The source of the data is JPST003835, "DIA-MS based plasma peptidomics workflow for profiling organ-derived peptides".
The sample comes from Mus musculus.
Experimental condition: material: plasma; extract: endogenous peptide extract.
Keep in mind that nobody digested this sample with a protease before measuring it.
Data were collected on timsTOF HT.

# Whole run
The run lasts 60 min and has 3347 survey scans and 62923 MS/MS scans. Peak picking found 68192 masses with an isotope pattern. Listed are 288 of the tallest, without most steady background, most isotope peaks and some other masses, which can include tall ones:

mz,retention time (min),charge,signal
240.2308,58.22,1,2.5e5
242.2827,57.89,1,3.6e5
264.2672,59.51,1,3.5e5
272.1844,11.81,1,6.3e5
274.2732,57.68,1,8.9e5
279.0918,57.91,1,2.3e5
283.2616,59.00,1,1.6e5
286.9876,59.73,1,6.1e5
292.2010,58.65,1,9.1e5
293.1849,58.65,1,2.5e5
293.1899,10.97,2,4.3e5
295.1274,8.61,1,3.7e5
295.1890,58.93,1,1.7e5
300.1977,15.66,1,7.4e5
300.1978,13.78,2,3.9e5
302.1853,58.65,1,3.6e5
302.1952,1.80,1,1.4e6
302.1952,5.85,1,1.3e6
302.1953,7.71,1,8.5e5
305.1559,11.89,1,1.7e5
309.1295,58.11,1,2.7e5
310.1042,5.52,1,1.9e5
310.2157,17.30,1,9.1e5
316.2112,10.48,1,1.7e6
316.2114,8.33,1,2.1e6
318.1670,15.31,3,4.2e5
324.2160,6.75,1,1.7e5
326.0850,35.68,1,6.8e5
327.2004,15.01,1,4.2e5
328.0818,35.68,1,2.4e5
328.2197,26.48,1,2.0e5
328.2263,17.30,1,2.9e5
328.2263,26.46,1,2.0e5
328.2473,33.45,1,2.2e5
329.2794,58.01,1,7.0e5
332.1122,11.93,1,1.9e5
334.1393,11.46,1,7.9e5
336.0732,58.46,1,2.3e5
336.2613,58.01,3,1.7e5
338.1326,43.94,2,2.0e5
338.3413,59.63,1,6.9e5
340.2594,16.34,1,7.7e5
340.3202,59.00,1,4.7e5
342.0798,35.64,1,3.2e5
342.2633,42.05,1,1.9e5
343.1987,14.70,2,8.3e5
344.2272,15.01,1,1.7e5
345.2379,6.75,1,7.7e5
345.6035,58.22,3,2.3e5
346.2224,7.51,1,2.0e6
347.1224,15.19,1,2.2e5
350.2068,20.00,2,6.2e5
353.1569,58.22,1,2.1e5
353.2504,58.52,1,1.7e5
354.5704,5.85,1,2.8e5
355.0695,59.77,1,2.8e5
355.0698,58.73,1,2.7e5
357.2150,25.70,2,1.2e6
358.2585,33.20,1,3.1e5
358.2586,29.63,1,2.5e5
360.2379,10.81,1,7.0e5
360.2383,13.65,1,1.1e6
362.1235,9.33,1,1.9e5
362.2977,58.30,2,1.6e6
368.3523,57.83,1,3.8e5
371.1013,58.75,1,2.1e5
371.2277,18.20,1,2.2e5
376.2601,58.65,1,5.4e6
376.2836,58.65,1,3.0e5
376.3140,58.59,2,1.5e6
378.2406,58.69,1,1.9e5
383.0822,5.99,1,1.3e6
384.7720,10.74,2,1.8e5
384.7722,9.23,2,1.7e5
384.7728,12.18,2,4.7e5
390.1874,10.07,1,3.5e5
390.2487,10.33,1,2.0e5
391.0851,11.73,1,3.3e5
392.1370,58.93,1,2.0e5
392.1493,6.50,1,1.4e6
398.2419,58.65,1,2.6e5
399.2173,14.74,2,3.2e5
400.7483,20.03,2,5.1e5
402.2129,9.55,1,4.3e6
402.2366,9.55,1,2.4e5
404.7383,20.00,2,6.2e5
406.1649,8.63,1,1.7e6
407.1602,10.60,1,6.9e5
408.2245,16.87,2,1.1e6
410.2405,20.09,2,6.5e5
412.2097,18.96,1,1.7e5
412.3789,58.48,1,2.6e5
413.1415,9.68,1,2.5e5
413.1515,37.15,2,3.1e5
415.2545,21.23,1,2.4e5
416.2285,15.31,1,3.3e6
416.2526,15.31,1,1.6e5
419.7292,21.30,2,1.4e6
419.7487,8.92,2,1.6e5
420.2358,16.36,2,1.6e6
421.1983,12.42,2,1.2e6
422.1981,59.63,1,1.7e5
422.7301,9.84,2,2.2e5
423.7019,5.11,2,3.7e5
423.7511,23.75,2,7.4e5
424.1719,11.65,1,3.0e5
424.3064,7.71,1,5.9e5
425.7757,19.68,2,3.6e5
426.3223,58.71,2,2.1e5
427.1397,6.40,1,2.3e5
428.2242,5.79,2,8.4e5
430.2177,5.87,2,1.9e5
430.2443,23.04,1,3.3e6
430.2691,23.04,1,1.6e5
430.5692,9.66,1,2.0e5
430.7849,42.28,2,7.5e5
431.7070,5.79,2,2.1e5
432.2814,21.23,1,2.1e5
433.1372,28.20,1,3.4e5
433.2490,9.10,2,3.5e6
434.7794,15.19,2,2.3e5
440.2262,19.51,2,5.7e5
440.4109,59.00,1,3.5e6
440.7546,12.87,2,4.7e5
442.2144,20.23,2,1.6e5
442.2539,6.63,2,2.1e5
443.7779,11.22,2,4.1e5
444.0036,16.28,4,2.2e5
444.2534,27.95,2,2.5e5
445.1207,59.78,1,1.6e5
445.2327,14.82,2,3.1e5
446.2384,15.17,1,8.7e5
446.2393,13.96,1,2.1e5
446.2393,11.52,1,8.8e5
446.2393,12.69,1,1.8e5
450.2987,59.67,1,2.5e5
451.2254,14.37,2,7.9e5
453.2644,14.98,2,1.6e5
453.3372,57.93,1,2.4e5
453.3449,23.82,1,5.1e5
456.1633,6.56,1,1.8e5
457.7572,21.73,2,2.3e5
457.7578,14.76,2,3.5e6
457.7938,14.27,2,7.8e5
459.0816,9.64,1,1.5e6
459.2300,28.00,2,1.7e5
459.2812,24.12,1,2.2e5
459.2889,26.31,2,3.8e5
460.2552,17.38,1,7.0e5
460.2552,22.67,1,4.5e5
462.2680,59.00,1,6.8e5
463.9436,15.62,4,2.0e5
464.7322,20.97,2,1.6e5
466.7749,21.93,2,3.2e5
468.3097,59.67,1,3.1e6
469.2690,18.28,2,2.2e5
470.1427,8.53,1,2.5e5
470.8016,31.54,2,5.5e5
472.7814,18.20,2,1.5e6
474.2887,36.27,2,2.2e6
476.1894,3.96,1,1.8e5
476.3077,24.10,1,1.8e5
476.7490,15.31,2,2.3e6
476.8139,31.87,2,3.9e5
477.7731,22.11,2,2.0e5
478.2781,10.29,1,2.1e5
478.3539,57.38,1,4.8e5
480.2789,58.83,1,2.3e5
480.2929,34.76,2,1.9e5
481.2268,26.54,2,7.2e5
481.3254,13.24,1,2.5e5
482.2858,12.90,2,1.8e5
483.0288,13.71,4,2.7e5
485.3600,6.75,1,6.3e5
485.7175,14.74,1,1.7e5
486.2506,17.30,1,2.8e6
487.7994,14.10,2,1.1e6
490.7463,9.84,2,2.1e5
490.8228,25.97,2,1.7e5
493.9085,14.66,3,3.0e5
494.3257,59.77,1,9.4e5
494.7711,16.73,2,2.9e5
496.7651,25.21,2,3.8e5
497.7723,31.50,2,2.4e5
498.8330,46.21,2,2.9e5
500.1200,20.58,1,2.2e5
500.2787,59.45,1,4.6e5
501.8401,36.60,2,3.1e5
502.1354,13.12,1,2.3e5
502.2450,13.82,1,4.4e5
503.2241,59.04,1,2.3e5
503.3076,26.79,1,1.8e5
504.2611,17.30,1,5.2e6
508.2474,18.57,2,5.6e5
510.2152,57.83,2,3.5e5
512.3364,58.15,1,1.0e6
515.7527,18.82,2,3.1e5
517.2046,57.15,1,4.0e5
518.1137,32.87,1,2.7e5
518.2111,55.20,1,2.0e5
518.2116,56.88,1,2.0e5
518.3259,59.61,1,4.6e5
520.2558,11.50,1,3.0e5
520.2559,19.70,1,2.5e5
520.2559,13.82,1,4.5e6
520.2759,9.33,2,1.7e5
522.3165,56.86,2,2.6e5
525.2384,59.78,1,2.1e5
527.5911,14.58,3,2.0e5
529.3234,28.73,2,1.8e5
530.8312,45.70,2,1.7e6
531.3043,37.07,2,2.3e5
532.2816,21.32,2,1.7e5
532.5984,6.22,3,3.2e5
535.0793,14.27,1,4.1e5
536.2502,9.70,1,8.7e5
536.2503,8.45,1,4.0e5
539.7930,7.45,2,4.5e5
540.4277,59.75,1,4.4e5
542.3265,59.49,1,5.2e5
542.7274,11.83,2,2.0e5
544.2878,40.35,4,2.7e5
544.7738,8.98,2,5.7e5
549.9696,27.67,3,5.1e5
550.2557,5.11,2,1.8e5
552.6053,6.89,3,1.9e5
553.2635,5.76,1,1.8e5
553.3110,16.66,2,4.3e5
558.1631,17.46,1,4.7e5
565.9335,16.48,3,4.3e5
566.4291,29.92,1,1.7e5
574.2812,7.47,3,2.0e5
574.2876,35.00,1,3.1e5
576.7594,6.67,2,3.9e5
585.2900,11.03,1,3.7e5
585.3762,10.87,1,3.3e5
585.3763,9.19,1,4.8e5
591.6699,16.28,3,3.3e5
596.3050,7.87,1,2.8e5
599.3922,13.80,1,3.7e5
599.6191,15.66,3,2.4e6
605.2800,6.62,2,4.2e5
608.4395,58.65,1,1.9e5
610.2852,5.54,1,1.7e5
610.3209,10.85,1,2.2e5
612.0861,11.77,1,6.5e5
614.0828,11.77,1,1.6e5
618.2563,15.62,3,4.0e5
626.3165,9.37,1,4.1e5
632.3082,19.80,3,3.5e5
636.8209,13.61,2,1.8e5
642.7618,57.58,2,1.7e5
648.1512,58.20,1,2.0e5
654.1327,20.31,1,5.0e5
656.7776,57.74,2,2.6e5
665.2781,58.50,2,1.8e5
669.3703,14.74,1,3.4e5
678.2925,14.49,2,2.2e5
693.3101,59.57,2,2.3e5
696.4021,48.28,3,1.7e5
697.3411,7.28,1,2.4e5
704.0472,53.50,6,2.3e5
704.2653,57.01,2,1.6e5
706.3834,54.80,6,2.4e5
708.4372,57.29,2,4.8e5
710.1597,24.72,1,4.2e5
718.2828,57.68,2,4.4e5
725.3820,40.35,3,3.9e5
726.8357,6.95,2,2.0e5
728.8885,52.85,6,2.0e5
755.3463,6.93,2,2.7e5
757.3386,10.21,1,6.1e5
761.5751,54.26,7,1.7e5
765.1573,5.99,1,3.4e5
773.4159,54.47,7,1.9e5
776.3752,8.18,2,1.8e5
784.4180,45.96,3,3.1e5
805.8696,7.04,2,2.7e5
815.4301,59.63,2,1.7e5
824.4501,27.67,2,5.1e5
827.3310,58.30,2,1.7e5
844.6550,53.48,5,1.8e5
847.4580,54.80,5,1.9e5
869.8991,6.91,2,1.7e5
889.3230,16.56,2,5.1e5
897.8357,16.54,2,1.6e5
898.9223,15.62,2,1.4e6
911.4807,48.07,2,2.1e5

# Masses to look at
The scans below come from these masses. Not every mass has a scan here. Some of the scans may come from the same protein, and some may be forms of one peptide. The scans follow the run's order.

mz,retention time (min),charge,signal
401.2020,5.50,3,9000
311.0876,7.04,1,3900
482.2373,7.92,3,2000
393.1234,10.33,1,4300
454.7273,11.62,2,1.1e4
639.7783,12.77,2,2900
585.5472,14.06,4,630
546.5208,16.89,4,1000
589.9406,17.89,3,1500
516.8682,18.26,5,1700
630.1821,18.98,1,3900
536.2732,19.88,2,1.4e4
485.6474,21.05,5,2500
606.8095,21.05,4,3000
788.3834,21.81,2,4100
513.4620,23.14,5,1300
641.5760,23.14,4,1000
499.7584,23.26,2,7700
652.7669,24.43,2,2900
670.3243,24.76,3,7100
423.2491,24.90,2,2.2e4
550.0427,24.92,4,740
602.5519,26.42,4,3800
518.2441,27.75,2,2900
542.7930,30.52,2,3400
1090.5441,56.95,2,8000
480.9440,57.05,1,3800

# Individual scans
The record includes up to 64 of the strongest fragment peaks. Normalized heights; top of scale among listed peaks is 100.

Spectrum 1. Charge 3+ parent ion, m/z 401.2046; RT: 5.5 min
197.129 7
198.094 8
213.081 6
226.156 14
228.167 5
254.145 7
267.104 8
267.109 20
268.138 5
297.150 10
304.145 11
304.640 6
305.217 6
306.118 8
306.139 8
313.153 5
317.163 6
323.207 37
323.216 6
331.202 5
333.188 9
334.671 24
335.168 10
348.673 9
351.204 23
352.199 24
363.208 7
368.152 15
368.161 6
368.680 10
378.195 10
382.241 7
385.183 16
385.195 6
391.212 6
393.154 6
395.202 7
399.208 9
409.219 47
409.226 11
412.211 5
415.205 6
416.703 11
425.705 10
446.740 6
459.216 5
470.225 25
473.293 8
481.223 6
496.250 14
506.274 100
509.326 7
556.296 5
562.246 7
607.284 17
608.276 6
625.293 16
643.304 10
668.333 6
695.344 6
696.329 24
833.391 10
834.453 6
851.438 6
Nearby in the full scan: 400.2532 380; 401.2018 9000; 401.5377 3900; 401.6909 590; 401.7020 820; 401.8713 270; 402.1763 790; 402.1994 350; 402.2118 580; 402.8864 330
Peak assignments:
y5 506.274
y4 409.219
y3 352.199
b6 696.329
internal PGPV 351.204
b2 267.109
b5-H2O 607.284
b5 625.293
b4 496.250
b5-H2O++ 304.145
b8-H2O++ 416.703
b8-NH3 833.391
b8++ 425.705
b6++ 348.673
internal PV 197.129
precursor-H2O+++ 395.202
y4-H2O 391.212
b3 368.161
a6 668.333
b5-NH3++ 304.640
y8 834.453
b5-NH3 608.276
b5++ 313.153
Top hit: HETKEAPGPVH
How sure: 0.99
From: P-selectin glycoprotein ligand 1 (Selplg, Q62170)

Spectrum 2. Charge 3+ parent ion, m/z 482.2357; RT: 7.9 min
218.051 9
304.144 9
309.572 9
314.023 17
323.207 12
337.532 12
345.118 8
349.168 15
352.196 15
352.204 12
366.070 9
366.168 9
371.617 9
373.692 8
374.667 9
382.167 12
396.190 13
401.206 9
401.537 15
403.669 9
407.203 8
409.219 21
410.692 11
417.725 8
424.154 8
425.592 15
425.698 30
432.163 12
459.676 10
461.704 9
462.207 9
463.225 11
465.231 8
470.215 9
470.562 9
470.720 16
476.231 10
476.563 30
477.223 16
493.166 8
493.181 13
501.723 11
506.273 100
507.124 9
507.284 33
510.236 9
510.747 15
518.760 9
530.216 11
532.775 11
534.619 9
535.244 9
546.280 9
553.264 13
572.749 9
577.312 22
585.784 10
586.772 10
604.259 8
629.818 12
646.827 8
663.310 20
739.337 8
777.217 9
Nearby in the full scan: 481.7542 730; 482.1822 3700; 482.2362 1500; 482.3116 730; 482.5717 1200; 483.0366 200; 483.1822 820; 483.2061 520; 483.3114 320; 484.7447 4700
Against scan 1, the neutral mass is about 243.09 Da heavier. The peaks in common include that scan's y3, y4 and y5. Shifted by that mass, divided by the ion's charge: that scan's b6++ to 470.215 (b8++ here).
Peak assignments:
y5 506.273
b7-H2O++ 425.698
precursor-NH3+++ 476.563
y6 577.312
y4 409.219
y3 352.196
y12++ 629.818
y10++ 532.775
b11-H2O++ 586.772
precursor-H2O+++ 476.231
b8++ 470.215
y11+++ 401.206
b8-NH3++ 461.704
b8-NH3++ iso1 462.207
b9-NH3++ 510.236
y8++ 417.725
Top hit: WGHETKEAPGPVH
How sure: 0.99
From: P-selectin glycoprotein ligand 1 (Selplg, Q62170)

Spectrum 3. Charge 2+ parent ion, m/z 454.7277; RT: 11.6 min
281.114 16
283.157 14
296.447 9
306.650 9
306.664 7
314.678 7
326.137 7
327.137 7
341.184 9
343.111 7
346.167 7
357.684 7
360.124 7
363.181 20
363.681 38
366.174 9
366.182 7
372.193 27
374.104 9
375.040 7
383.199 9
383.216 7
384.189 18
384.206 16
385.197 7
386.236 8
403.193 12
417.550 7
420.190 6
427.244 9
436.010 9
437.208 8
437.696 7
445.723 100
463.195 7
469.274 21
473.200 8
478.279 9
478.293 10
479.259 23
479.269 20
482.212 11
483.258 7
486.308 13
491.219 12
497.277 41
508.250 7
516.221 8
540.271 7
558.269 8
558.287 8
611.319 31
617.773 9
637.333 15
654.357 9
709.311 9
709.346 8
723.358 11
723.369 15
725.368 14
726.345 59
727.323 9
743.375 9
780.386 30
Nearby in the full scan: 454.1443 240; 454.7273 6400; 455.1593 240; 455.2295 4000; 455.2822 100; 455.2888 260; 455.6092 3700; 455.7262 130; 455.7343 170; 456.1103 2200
Peak assignments:
precursor-H2O++ 445.723
b7-NH3 726.345
b5-NH3 497.277
b7-NH3++ 363.681
b6-NH3 611.319
y7 780.386
b7++ 372.193
b7-H2O++ 363.181
b4-NH3 384.189
y2 281.114
y6 723.369
b7-H2O 725.368
y4-NH3 491.219
b7 743.375
b4-H2O 383.199
b6++ 314.678
y4 508.250
Top hit: QGSKINDF
How sure: 0.98
From: Inositol 1,4,5-trisphosphate-gated calcium channel ITPR1 (Itpr1, P11881)

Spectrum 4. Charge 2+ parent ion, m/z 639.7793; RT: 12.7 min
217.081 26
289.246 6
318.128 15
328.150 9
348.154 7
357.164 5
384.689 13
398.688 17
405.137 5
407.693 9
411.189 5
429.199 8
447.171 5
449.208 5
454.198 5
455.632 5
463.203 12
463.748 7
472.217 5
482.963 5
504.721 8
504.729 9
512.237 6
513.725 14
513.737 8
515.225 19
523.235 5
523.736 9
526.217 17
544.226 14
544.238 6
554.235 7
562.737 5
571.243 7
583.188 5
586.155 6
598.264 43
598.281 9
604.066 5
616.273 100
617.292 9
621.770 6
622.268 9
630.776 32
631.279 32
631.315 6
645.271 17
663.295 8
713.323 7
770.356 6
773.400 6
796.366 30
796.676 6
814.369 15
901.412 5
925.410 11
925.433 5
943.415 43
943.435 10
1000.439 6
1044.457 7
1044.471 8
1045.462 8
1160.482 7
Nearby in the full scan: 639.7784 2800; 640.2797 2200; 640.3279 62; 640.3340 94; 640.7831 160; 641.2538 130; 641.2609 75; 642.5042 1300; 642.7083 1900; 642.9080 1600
Peak assignments:
b5 616.273
b5-H2O 598.264
b8 943.415
precursor-H2O++ 630.776
precursor-H2O++ iso1 631.279
b7-H2O 796.366
y2-H2O 217.081
b4 515.225
y6-H2O 645.271
b7-H2O++ 398.688
y3-H2O 318.128
b7 814.369
b9-H2O++ 513.725
internal PTETD 544.226
b8-H2O++ 463.203
b8-H2O 925.410
b7++ 407.693
internal PTE 328.150
internal TPTE 429.199
b9 iso1 1045.462
y6 663.295
b10-H2O++ 571.243
b6 713.323
b9 1044.457
b6++ 357.164
b8++ 472.217
y4-H2O 447.171
Top hit: HTEFTPTETDT
How sure: 0.95
From: Beta-2-microglobulin (B2m, P01887)

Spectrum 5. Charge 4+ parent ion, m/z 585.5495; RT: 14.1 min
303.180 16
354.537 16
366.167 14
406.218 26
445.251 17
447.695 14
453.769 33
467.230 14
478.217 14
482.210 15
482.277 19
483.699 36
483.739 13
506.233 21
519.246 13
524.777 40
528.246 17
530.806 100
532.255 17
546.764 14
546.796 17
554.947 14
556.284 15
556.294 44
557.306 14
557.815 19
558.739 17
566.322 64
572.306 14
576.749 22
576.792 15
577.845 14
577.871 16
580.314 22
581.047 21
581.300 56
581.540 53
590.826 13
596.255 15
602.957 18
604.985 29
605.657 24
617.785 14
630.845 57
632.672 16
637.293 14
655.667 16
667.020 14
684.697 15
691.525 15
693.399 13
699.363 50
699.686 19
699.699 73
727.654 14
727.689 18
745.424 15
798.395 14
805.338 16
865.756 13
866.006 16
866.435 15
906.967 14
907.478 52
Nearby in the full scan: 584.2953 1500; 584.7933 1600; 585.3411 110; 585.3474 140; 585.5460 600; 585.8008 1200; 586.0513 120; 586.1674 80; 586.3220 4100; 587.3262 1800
Peak assignments:
y9++ 530.806
y18+++ iso1 699.699
y10++ 566.322
y11++ 630.845
precursor-NH3++++ 581.300
y18+++ 699.363
y18++++ 524.777
y7++ 453.769
y16+++ 604.985
precursor-H2O++++ 581.047
y8++ 482.277
y10-NH3++ 557.815
y7-NH3++ 445.251
y13++ 745.424
b10-NH3++ 596.255
y17+++ 667.020
internal PWGH 478.217
y16++ 906.967
Top hit: QDPWGHETKEAPGPVHLRER
How sure: 0.90
From: P-selectin glycoprotein ligand 1 (Selplg, Q62170)

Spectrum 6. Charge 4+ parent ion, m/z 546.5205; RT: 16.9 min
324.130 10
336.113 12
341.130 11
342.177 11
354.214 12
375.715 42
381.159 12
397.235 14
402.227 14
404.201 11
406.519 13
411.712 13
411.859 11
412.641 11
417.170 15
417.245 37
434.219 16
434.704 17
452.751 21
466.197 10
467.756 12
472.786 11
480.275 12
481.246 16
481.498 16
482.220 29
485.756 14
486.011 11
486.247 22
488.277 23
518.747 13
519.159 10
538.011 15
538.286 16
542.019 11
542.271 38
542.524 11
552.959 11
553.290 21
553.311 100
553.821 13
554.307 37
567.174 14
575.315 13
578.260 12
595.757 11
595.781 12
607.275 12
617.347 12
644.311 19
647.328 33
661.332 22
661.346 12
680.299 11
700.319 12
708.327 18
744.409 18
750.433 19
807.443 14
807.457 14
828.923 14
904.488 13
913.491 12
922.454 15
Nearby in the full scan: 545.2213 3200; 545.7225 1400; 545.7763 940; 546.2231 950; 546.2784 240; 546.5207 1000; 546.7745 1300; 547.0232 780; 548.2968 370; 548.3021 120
Compared with scan 5, this peptide measures about 156.12 Da lighter. Moved by the same mass, divided by the ion's charge: that scan's y7++ to 375.715 (y6++ here), y9++ to 452.751 (y8++ here), y10++ to 488.277 (y9++ here), y16++ to 828.923 (y15++ here), y16+++ to 552.959 (y15+++ here).
Peak assignments:
y6++ 375.715
y3 417.245
y4 554.307
y17+++ 647.328
y9++ 488.277
y8++ 452.751
y15+++ iso1 553.290
y6 750.433
b13-H2O++ 708.327
y7 807.443
y15++ 828.923
y8 904.488
y15+++ 552.959
precursor-H2O++++ 542.019
b10-H2O++ 595.757
b12-NH3++ 680.299
internal GHE 324.130
Top hit: QDPWGHETKEAPGPVHLRE
How sure: 0.90
From: P-selectin glycoprotein ligand 1 (Selplg, Q62170)

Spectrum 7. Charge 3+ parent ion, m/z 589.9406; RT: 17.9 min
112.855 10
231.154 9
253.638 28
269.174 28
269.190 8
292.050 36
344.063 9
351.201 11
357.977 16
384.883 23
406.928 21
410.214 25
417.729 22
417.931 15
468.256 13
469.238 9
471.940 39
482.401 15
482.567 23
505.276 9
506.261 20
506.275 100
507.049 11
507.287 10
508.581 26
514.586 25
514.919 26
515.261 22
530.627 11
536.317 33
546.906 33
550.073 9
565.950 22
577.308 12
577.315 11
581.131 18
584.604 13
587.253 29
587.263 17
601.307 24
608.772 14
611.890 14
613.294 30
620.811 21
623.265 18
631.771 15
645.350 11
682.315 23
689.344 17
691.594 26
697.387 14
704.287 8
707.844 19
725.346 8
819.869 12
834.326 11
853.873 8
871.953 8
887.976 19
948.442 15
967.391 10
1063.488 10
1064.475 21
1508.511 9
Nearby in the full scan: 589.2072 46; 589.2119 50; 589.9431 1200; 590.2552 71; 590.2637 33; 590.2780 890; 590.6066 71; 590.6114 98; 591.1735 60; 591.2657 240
Against scan 2, the neutral mass is about 323.11 Da heavier. The peaks in common include scan 2's y5, y6 and y8++. Shifted by that mass, divided by the ion's charge: that scan's b8++ to 631.771 (b11++ here).
Peak assignments:
y5 506.275
b10-H2O++ 587.253
y5++ 253.638
y11++ 601.307
y8++ 417.729
y12-H2O++ 620.811
b11-NH3++ 623.265
b11++ 631.771
y9++ 468.256
y6 577.308
internal PGPV 351.201
b6 704.287
Top hit: [Gln->pyro-Glu]-QDPWGHETKEAPGPVH
How sure: 0.90
From: P-selectin glycoprotein ligand 1 (Selplg, Q62170)

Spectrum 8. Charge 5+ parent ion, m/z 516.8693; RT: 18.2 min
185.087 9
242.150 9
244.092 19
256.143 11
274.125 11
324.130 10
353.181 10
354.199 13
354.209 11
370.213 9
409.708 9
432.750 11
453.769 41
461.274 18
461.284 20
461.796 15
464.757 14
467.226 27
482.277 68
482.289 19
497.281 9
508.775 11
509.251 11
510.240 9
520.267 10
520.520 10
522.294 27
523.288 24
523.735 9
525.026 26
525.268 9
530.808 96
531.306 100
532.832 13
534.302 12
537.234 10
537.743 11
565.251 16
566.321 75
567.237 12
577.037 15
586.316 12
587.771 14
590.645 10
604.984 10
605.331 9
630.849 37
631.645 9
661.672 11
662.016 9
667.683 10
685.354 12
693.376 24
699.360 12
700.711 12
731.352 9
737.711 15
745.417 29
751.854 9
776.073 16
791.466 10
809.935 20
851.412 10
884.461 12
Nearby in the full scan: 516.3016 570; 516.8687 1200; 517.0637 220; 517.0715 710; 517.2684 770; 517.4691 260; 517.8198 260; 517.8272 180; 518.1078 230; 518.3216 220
Relative to scan 5, the neutral mass is about 241.14 Da heavier. Shared peaks include scan 5's y7++, y8++, y9++, y10++, y11++, y13++, y16+++ and y18+++.
Peak assignments:
y9++ iso1 531.306
y9++ 530.808
y10++ 566.321
y8++ 482.277
y7++ 453.769
y11++ 630.849
y13++ 745.417
y9-NH3++ 522.294
b4-H2O 467.226
y5-NH3 693.376
y14++ 809.935
internal QD 244.092
b5-NH3 565.251
y19+++ 737.711
b10-H2O++ 587.771
y18+++ 699.360
b9-NH3++ 537.743
y9+++ 354.209
internal GHE 324.130
b3-NH3 353.181
y6-H2O 791.466
b9-H2O++ 537.234
y16+++ 604.984
b3 370.213
y13+++ 497.281
b2 242.150
b13-H2O++ 751.854
Top hit: QLQDPWGHETKEAPGPVHLRER
How sure: 0.99
From: P-selectin glycoprotein ligand 1 (Selplg, Q62170)

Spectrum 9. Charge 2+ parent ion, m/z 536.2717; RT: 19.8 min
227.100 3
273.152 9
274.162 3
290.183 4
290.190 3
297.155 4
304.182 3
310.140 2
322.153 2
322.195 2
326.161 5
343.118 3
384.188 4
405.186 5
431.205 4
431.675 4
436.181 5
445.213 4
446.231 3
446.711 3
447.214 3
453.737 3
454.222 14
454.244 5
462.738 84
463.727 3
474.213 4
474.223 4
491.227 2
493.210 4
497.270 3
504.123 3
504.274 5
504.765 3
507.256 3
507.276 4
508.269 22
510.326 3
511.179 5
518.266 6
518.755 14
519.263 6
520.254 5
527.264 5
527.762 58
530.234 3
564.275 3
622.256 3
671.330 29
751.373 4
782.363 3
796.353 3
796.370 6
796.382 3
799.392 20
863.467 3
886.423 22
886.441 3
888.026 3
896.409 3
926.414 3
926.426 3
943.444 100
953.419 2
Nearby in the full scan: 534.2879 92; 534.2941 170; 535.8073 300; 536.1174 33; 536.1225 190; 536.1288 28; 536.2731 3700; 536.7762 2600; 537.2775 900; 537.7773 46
Peak assignments:
y7 943.444
precursor-NH3++ 527.762
y4 671.330
y3 508.269
y6 886.423
y5 799.392
b3 273.152
precursor-H2O++ 527.264
internal GSQY 436.181
b4-NH3 384.188
b5 564.275
y5-NH3 782.363
y7-NH3 926.414
b7++ 453.737
Top hit: KGSQYWRF
How sure: 0.99
From: Vitronectin (Vtn, P29788)

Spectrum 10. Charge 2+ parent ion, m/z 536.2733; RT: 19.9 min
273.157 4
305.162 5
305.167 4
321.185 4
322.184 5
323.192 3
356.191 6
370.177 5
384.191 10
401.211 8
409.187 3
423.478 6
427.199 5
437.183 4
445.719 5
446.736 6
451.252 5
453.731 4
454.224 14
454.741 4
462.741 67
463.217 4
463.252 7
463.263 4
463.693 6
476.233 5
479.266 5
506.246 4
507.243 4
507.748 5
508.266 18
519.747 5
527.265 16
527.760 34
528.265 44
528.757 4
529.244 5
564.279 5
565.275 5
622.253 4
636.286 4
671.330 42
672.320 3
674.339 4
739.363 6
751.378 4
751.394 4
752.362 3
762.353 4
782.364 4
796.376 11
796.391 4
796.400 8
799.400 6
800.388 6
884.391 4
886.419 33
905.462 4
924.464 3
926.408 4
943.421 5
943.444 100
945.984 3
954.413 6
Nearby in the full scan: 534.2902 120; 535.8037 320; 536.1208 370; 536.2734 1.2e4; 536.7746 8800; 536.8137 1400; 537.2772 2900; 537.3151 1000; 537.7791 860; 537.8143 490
Same precursor as scan 9 and at about the same time. Shared peaks include scan 9's b3, b5, b7++, y3, y4, y5, y6 and y7.
Peak assignments:
y7 943.444
precursor-NH3++ iso1 528.265
y4 671.330
precursor-NH3++ 527.760
y6 886.419
y3 508.266
precursor-H2O++ 527.265
b4-NH3 384.191
b4 401.211
y5 799.400
y2 322.184
y2-NH3 305.162
b5 564.279
b3 273.157
y7-NH3 926.408
y5-NH3 782.364
b7++ 453.731
y7-H2O++ 463.217
Top hit: KGSQYWRF
How sure: 0.99
From: Vitronectin (Vtn, P29788)

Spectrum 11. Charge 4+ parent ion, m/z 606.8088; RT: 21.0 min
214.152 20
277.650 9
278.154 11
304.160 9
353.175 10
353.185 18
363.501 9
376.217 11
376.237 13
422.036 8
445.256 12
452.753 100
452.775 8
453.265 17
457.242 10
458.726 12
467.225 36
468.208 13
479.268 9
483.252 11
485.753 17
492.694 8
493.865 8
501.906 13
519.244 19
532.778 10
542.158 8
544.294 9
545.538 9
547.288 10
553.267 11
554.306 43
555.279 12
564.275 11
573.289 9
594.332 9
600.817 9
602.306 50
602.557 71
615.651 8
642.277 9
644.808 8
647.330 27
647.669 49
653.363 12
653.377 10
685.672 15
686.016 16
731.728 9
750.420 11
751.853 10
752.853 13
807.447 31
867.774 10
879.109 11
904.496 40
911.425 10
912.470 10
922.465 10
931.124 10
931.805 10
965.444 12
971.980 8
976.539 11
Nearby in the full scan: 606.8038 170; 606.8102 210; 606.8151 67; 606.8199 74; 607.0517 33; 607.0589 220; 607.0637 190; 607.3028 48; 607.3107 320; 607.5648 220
Compared with scan 8, this peptide measures about 156.10 Da lighter. Moved by the same mass, divided by the ion's charge: that scan's y9++ to 452.753 (y8++ here), y18+++ to 647.330 (y17+++ here), y19+++ to 685.672 (y18+++ here).
Peak assignments:
y8++ 452.753
precursor-NH3++++ 602.557
precursor-H2O++++ 602.306
y17+++ iso1 647.669
y4 554.306
y8 904.496
b4-H2O 467.225
y7 807.447
y17+++ 647.330
a2 214.152
b3-NH3 353.185
y18+++ 685.672
b4-NH3 468.208
y6 750.420
b5-H2O 564.275
y5 653.377
b13-H2O++ 751.853
y2 304.160
y9-H2O++ 479.268
Top hit: QLQDPWGHETKEAPGPVHLRE
How sure: 0.90
From: P-selectin glycoprotein ligand 1 (Selplg, Q62170)

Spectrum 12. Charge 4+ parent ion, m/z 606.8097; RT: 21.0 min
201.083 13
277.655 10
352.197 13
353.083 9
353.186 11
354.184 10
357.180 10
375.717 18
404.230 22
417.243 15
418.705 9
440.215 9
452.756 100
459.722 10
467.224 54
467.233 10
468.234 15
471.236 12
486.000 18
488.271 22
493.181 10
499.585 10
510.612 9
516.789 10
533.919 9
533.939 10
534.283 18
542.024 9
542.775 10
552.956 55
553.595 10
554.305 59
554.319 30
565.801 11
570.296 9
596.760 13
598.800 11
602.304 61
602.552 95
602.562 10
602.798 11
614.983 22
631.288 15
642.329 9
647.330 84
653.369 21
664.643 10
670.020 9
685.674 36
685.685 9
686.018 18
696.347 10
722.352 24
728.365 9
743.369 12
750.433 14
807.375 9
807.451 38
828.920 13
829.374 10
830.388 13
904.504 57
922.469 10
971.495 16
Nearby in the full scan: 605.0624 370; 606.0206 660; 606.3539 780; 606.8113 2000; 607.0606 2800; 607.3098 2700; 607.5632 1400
The same precursor as scan 11 and at about the same time. Shared peaks include that scan's y4, y5, y6, y7, y8, y8++, y17+++ and y18+++.
Peak assignments:
y8++ 452.756
precursor-NH3++++ 602.552
y17+++ 647.330
precursor-H2O++++ 602.304
y4 554.305
y8 904.504
y15+++ 552.956
b4-H2O 467.224
y7 807.451
y18+++ 685.674
y7++ 404.230
y16+++ 614.983
y9++ 488.271
y5 653.369
y6++ 375.717
y3 417.243
y6 750.433
b3-H2O 352.197
y15++ 828.920
b3-NH3 353.186
precursor-NH3++++ iso1 602.798
y4++ 277.655
y14+++ 533.939
b15-NH3++ 829.374
y19+++ 728.365
b7-H2O 807.375
Top hit: QLQDPWGHETKEAPGPVHLRE
How sure: 0.99
From: P-selectin glycoprotein ligand 1 (Selplg, Q62170)

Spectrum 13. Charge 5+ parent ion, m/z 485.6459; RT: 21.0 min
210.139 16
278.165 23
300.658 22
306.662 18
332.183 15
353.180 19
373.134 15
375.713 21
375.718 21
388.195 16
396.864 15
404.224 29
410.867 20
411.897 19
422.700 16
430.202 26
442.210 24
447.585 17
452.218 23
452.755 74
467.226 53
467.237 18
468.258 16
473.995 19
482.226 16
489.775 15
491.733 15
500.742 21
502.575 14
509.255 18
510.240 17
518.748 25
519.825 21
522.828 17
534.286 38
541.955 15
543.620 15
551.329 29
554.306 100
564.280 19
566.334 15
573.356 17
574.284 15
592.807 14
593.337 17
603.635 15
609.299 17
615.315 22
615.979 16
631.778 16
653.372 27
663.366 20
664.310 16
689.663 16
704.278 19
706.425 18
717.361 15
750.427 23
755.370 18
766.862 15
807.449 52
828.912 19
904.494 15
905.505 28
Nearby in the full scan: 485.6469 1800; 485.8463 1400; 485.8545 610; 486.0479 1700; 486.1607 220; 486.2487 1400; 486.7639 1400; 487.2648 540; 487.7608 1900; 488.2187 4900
Same neutral mass as scan 11, in a different charge state and at about the same time. Shared peaks include scan 11's y4, y5, y6, y7, y8 and y8++.
Peak assignments:
y4 554.306
y8++ 452.755
b4-H2O 467.226
y7 807.449
y7++ 404.224
y5 653.372
y6 750.427
y6++ 375.718
b3-NH3 353.180
b5-H2O 564.280
y8 904.494
Top hit: QLQDPWGHETKEAPGPVHLRE
How sure: 0.90
From: P-selectin glycoprotein ligand 1 (Selplg, Q62170)

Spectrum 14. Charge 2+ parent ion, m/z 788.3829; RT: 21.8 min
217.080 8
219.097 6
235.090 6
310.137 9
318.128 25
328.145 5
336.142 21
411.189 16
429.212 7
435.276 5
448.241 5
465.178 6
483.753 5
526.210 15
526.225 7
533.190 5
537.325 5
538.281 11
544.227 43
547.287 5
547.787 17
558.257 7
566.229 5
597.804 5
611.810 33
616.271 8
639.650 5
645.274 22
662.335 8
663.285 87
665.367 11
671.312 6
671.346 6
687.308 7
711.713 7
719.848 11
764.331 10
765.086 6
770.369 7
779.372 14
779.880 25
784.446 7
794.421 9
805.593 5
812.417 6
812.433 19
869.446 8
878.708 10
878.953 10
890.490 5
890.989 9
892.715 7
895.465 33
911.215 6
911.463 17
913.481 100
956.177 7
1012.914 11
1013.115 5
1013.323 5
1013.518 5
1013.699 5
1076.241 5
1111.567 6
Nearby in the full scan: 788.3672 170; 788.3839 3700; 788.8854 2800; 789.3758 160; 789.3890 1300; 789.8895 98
Against scan 4, the neutral mass is about 297.21 Da heavier. The peaks in common include scan 4's y6. Shifted by that mass: scan 4's b4 to 812.433 (b7 here), b5 to 913.481 (b8 here), b7 to 1111.567 (b10 here).
Peak assignments:
b8 913.481
y6 663.285
internal PTETD 544.227
b11-H2O++ 611.810
b8-H2O 895.465
y3-H2O 318.128
precursor-NH3++ 779.880
y6-H2O 645.274
y3 336.142
b7 812.433
precursor-H2O++ 779.372
b6 665.367
b13-H2O++ 719.848
y7 764.331
b7-H2O 794.421
y2-H2O 217.080
b12-H2O++ 662.335
b10 1111.567
y4 465.178
y2 235.090
b12++ 671.346
b10-H2O++ 547.287
b4 435.276
y5 566.229
b8-H2O++ 448.241
Top hit: ILAHTEFTPTETDT
How sure: 0.99
From: Beta-2-microglobulin (B2m, P01887)

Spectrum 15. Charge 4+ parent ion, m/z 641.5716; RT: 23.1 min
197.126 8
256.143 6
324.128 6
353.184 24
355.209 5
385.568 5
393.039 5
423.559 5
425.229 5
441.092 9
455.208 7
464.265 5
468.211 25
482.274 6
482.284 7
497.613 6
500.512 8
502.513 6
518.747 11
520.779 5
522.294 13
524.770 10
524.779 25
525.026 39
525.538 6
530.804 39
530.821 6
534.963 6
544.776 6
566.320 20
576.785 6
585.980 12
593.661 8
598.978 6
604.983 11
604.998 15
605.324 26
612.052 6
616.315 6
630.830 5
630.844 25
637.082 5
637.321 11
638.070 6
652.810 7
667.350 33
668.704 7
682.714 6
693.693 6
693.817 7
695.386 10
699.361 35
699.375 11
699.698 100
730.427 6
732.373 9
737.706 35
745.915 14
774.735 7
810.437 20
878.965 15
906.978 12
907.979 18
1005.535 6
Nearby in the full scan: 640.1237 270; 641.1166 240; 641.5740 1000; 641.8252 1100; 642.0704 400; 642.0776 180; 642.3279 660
Relative to scan 8, this peptide measures about 17.05 Da lighter. The peaks in common include scan 8's y8++, y9++, y10++, y11++, y16+++, y18+++ and y19+++.
Peak assignments:
y9++ 530.804
y19+++ 737.706
y18+++ 699.361
y11++ 630.844
b4 468.211
b3 353.184
y10++ 566.320
y9-NH3++ 522.294
y16++ 906.978
y15+++ 585.980
precursor-NH3++++ 637.321
y16+++ 604.983
a2 197.126
internal GHE 324.128
y8++ 482.274
precursor-H2O++++ 637.082
Top hit: [Gln->pyro-Glu]-QLQDPWGHETKEAPGPVHLRER
How sure: 0.90
From: P-selectin glycoprotein ligand 1 (Selplg, Q62170)

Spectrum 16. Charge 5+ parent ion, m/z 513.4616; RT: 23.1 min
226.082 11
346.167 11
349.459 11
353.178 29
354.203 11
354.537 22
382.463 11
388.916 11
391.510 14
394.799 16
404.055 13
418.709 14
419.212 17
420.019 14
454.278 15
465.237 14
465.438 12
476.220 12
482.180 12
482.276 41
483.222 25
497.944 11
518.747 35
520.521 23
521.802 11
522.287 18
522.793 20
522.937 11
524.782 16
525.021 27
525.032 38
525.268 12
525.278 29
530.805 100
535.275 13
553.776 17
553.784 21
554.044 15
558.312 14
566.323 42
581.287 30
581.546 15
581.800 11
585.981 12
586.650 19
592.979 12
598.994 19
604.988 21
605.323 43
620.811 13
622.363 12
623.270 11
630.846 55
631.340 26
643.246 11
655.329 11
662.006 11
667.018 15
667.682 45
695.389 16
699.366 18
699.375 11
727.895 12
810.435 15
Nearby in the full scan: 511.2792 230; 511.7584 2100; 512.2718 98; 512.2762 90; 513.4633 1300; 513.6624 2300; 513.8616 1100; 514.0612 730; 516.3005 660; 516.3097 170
The same neutral mass as scan 15, in a different charge state and at about the same time. Shared peaks include scan 15's b3, y8++, y9++, y10++, y11++, y15+++, y16+++ and y18+++.
Peak assignments:
y9++ 530.805
y11++ 630.846
y16+++ iso1 605.323
y10++ 566.323
y8++ 482.276
b3 353.178
y16+++ 604.988
y9-NH3++ iso1 522.793
y18+++ 699.366
y9-NH3++ 522.287
y17+++ 667.018
y15+++ 585.981
y9+++ 354.203
y9-H2O++ 521.802
Top hit: [Gln->pyro-Glu]-QLQDPWGHETKEAPGPVHLRER
How sure: 0.90
From: P-selectin glycoprotein ligand 1 (Selplg, Q62170)

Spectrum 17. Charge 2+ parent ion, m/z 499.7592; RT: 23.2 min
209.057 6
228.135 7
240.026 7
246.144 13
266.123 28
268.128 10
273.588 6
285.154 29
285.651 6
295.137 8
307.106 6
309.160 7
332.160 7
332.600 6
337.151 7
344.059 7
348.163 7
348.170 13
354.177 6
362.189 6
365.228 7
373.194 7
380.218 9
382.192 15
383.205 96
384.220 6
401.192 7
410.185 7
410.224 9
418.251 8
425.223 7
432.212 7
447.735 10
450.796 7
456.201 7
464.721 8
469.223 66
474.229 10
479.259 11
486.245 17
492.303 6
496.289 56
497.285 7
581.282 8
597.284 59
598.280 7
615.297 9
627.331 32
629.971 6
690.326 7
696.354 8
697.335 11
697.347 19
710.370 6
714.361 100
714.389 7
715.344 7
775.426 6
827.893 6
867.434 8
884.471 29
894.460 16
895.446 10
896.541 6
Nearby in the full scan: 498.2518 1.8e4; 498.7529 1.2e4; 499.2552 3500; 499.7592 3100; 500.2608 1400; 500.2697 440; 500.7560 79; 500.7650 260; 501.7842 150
Peak assignments:
y6 714.361
y3 383.205
internal SMIH 469.223
y4 496.289
y5 627.331
b3 285.154
y8 884.471
internal HQ 266.123
internal MIH 382.192
y2 246.144
y6-NH3 697.335
y4-NH3 479.259
b3-NH3 268.128
y8-NH3 867.434
y6-H2O 696.354
b8-H2O++ 432.212
y2-H2O 228.135
b4-H2O 354.177
Top hit: NGLSMIHQV
How sure: 0.99
From: Lysosomal-trafficking regulator (Lyst, P97412)

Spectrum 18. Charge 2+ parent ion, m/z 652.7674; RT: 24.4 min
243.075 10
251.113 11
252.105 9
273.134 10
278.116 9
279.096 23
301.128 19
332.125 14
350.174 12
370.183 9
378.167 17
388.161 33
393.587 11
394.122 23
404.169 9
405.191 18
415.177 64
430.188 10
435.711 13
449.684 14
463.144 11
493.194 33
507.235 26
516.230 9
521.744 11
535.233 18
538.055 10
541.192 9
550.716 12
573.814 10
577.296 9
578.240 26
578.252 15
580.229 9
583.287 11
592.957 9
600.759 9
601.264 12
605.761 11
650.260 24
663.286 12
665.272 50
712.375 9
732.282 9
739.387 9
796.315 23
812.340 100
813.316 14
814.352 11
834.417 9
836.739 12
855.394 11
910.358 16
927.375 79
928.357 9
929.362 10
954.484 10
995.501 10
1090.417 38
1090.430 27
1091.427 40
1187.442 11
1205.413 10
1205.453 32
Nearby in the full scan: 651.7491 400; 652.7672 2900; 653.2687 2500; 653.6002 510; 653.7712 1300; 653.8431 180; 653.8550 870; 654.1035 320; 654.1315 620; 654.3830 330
Peak assignments:
y6 812.340
y7 927.375
y3 415.177
y5 665.272
internal SYH 388.161
b4 493.194
y9 1205.453
y8 1090.430
y4 578.240
internal DY 279.096
internal DYD 394.122
internal YH 301.128
internal FSYH 535.233
b3 378.167
a3 350.174
y9-H2O 1187.442
internal YH-CO 273.134
y2 278.116
internal DYDF 541.192
Top hit: VDYDFSYHQM
How sure: 0.99
From: Mini-chromosome maintenance complex-binding protein (Mcmbp, Q8R3C0)

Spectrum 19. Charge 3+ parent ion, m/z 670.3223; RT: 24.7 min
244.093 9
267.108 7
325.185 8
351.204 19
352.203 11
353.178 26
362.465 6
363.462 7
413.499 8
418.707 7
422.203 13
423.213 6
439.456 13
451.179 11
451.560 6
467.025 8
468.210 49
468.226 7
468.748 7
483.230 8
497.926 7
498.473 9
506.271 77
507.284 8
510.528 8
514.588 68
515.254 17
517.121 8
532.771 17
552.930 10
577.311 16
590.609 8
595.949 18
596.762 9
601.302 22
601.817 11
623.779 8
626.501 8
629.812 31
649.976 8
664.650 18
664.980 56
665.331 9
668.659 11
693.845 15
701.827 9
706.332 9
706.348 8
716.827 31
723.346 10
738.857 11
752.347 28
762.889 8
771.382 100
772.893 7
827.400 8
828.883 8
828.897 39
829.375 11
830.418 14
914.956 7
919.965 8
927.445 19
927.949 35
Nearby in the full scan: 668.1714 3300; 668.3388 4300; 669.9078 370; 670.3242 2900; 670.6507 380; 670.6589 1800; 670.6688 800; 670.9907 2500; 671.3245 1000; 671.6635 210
Against scan 7, the neutral mass is about 241.15 Da heavier. The peaks in common include scan 7's y5, y6 and y11++. Shifted by that mass, divided by the ion's charge: scan 7's b11++ to 752.347 (b13++ here).
Peak assignments:
y14++ 771.382
y5 506.271
b4 468.210
y15++ 828.897
b17++ iso1 927.949
y12++ 629.812
b12++ 716.827
b13++ 752.347
b3 353.178
y11++ 601.302
b17++ 927.445
internal PGPV 351.204
precursor-NH3+++ 664.650
y10++ 532.771
y6 577.311
b4-NH3 451.179
b15++ 829.375
y3 352.203
y15+++ 552.930
internal QD 244.093
a3 325.185
y7 706.348
internal HE 267.108
Top hit: [Gln->pyro-Glu]-QLQDPWGHETKEAPGPVH
How sure: 0.99
From: P-selectin glycoprotein ligand 1 (Selplg, Q62170)

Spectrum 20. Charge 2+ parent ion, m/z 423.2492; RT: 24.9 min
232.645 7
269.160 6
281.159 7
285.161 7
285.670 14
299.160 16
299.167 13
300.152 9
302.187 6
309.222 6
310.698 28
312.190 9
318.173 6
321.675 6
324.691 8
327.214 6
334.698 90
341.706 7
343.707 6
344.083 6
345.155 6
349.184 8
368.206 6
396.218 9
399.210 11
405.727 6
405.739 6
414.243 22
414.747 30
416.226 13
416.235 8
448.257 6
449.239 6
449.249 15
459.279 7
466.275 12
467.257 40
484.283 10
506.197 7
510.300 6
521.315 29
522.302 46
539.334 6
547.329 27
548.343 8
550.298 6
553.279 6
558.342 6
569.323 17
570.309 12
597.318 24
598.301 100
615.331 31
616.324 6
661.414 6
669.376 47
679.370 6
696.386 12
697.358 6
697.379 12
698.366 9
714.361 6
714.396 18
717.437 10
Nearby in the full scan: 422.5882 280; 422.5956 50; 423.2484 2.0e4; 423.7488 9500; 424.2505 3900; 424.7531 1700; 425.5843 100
Peak assignments:
b6-NH3 598.301
b5-NH3 467.257
b6 615.331
y5 547.329
b6-H2O 597.318
precursor-H2O++ 414.243
b7 714.396
b6-H2O++ 299.160
b3 299.167
b5-H2O 466.275
b7-H2O 696.386
b7-NH3 697.379
y7 717.437
b5 484.283
b7-NH3++ 349.184
internal KGMV 416.235
b3-H2O 281.159
Top hit: QGIKGMVL
How sure: 0.98
From: Carboxypeptidase N catalytic chain (Cpn1, Q9JJN5)

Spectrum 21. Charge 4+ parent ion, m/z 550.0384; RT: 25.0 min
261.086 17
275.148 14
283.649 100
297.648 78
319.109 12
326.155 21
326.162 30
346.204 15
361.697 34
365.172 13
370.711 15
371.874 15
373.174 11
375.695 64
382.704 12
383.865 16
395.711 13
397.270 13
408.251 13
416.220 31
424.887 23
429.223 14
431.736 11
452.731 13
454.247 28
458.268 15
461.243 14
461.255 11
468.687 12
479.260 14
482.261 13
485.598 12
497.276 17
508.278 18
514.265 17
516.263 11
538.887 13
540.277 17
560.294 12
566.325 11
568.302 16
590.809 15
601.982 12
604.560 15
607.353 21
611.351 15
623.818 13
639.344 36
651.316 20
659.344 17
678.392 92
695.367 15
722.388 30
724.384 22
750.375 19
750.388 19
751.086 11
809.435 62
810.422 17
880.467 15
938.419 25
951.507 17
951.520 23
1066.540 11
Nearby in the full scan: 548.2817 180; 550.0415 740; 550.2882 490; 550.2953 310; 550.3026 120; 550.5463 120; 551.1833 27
Peak assignments:
y6 678.392
b4++ 297.648
b6++ 375.695
y7 809.435
b11+++ 416.220
a6 722.388
b5++ 326.162
y14++ 724.384
y5 607.353
b5 651.316
b6 750.375
b12++ 659.344
y9 951.507
y8 880.467
b8++ 452.731
b11++ 623.818
b17+++ 601.982
y10 1066.540
Top hit: RNWHGVPGKVDAAMAGRIYV
How sure: 0.90
From: Vitronectin (Vtn, P29788)

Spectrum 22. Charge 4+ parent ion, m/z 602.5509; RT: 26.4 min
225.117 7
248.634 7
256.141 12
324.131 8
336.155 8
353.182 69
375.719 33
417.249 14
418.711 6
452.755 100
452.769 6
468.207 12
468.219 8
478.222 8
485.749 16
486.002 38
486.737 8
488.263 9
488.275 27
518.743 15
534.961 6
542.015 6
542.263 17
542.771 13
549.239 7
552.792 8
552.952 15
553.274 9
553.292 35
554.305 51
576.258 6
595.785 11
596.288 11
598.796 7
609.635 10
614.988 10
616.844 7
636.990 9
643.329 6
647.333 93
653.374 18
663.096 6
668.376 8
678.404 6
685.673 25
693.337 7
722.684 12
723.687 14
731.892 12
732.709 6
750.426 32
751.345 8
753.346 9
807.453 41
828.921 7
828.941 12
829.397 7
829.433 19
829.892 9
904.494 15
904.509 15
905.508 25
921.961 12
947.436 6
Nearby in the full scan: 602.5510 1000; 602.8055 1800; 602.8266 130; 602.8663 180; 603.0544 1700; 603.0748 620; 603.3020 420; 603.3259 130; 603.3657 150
Compared with scan 13, the neutral mass is about 17.02 Da lighter. The peaks in common include scan 13's y4, y5, y6, y6++, y7, y8 and y8++.
Peak assignments:
y8++ 452.755
y17+++ 647.333
b3 353.182
y4 554.305
y7 807.453
y6++ 375.719
y6 750.426
y9++ 488.275
y18+++ 685.673
y5 653.374
y15+++ 552.952
y8 904.494
y3 417.249
y13++ 731.892
b4 468.207
y16++ 921.961
y16+++ 614.988
b15++ iso1 829.892
y13+++ 488.263
b3-NH3 336.155
b12+++ 478.222
y10++ 552.792
b6 751.345
internal GHE 324.131
y15++ 828.921
y11++ 616.844
b15++ 829.397
Top hit: [Gln->pyro-Glu]-QLQDPWGHETKEAPGPVHLRE
How sure: 0.99
From: P-selectin glycoprotein ligand 1 (Selplg, Q62170)

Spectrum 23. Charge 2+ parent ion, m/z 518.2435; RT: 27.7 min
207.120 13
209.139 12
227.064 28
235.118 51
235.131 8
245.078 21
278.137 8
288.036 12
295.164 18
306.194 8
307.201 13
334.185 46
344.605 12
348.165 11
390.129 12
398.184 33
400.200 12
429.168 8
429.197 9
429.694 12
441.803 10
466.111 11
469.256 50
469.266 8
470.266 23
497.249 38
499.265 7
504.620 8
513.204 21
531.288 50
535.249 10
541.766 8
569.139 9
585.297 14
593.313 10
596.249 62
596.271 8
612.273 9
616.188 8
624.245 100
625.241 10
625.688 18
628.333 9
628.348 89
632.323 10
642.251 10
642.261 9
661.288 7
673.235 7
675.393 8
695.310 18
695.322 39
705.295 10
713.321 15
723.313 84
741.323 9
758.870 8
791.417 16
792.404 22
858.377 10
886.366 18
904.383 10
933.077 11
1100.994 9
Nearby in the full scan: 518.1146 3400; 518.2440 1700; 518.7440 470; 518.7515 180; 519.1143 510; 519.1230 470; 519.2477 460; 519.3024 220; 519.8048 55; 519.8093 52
Peak assignments:
b5-H2O 624.245
y5 628.348
b6-H2O 723.313
y4 531.288
internal PHV 334.185
internal YPHV 497.249
internal YPH 398.184
b2-H2O 227.064
b2 245.078
b7-H2O 886.366
y2 295.164
y6 791.417
internal HVY 400.200
b3-H2O 390.129
b7 904.383
b5 642.251
b6 741.323
Top hit: EDYPHVYL
How sure: 0.99
From: Translocating chain-associated membrane protein 2 (Tram2, Q924Z5)

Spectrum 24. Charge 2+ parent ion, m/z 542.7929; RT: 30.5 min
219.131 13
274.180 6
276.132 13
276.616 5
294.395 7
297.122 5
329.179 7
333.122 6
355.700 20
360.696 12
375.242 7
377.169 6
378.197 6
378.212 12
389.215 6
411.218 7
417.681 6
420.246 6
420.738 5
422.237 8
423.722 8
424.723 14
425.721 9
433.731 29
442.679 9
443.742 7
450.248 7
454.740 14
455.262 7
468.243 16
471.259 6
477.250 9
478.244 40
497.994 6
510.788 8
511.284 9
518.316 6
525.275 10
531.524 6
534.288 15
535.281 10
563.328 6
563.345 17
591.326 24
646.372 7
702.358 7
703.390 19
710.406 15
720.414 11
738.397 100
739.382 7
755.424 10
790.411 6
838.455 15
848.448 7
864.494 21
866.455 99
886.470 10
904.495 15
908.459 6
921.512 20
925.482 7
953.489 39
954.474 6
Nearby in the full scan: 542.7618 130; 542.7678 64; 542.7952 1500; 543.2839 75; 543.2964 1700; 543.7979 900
Peak assignments:
b6 738.397
b7 866.455
b4 478.244
b8 953.489
b7++ 433.731
b5 591.326
y7 864.494
y8 921.512
b8-H2O++ 468.243
a6 710.406
a7 838.455
precursor-NH3++ 534.288
y8-NH3 904.495
b7-H2O++ 424.723
y2 219.131
b6-H2O++ 360.696
b8++ 477.250
a4 450.248
y3-H2O 329.179
b7-H2O 848.448
a5 563.328
Top hit: YGTRLFQSL
How sure: 0.99
From: Alpha-mannosidase 2 (Man2a1, P27046)

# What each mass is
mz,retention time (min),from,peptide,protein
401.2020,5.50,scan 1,HETKEAPGPVH,Selplg
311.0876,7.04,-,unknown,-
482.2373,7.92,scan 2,WGHETKEAPGPVH,Selplg
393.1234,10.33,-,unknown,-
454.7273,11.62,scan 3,QGSKINDF,Itpr1
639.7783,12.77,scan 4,HTEFTPTETDT,B2m
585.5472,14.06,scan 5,QDPWGHETKEAPGPVHLRER,Selplg
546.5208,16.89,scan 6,QDPWGHETKEAPGPVHLRE,Selplg
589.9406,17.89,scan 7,[Gln->pyro-Glu]-QDPWGHETKEAPGPVH,Selplg
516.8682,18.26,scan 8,QLQDPWGHETKEAPGPVHLRER,Selplg
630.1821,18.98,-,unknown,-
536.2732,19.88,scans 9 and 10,KGSQYWRF,Vtn
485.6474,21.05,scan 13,QLQDPWGHETKEAPGPVHLRE,Selplg
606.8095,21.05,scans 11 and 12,QLQDPWGHETKEAPGPVHLRE,Selplg
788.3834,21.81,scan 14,ILAHTEFTPTETDT,B2m
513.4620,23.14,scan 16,[Gln->pyro-Glu]-QLQDPWGHETKEAPGPVHLRER,Selplg
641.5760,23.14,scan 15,[Gln->pyro-Glu]-QLQDPWGHETKEAPGPVHLRER,Selplg
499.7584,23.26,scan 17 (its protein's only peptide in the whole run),NGLSMIHQV,Lyst (rests on one peptide)
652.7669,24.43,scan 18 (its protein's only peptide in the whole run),VDYDFSYHQM,Mcmbp (rests on one peptide)
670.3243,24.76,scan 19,[Gln->pyro-Glu]-QLQDPWGHETKEAPGPVH,Selplg
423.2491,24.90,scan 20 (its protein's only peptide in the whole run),QGIKGMVL,Cpn1 (rests on one peptide)
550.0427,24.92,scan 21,RNWHGVPGKVDAAMAGRIYV,Vtn
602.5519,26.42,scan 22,[Gln->pyro-Glu]-QLQDPWGHETKEAPGPVHLRE,Selplg
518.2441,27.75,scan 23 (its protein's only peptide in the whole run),EDYPHVYL,Tram2 (rests on one peptide)
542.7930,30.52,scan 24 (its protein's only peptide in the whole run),YGTRLFQSL,Man2a1 (rests on one peptide)
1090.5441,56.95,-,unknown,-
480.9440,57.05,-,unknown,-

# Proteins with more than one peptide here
- Scans 1, 2, 5, 6, 7, 8, 11, 12, 13, 15, 16, 19 and 22: 8 peptides of P-selectin glycoprotein ligand 1 (Selplg, Q62170). These scans cover residues 19-40 of its 397 residues.
- Scans 4 and 14: 2 peptides of Beta-2-microglobulin (B2m, P01887). These scans cover residues 84-97 of its 119 residues.
- Scans 9, 10 and 21: 2 peptides of Vitronectin (Vtn, P29788). These scans cover residues 222-229 and 336-355 of its 478 residues.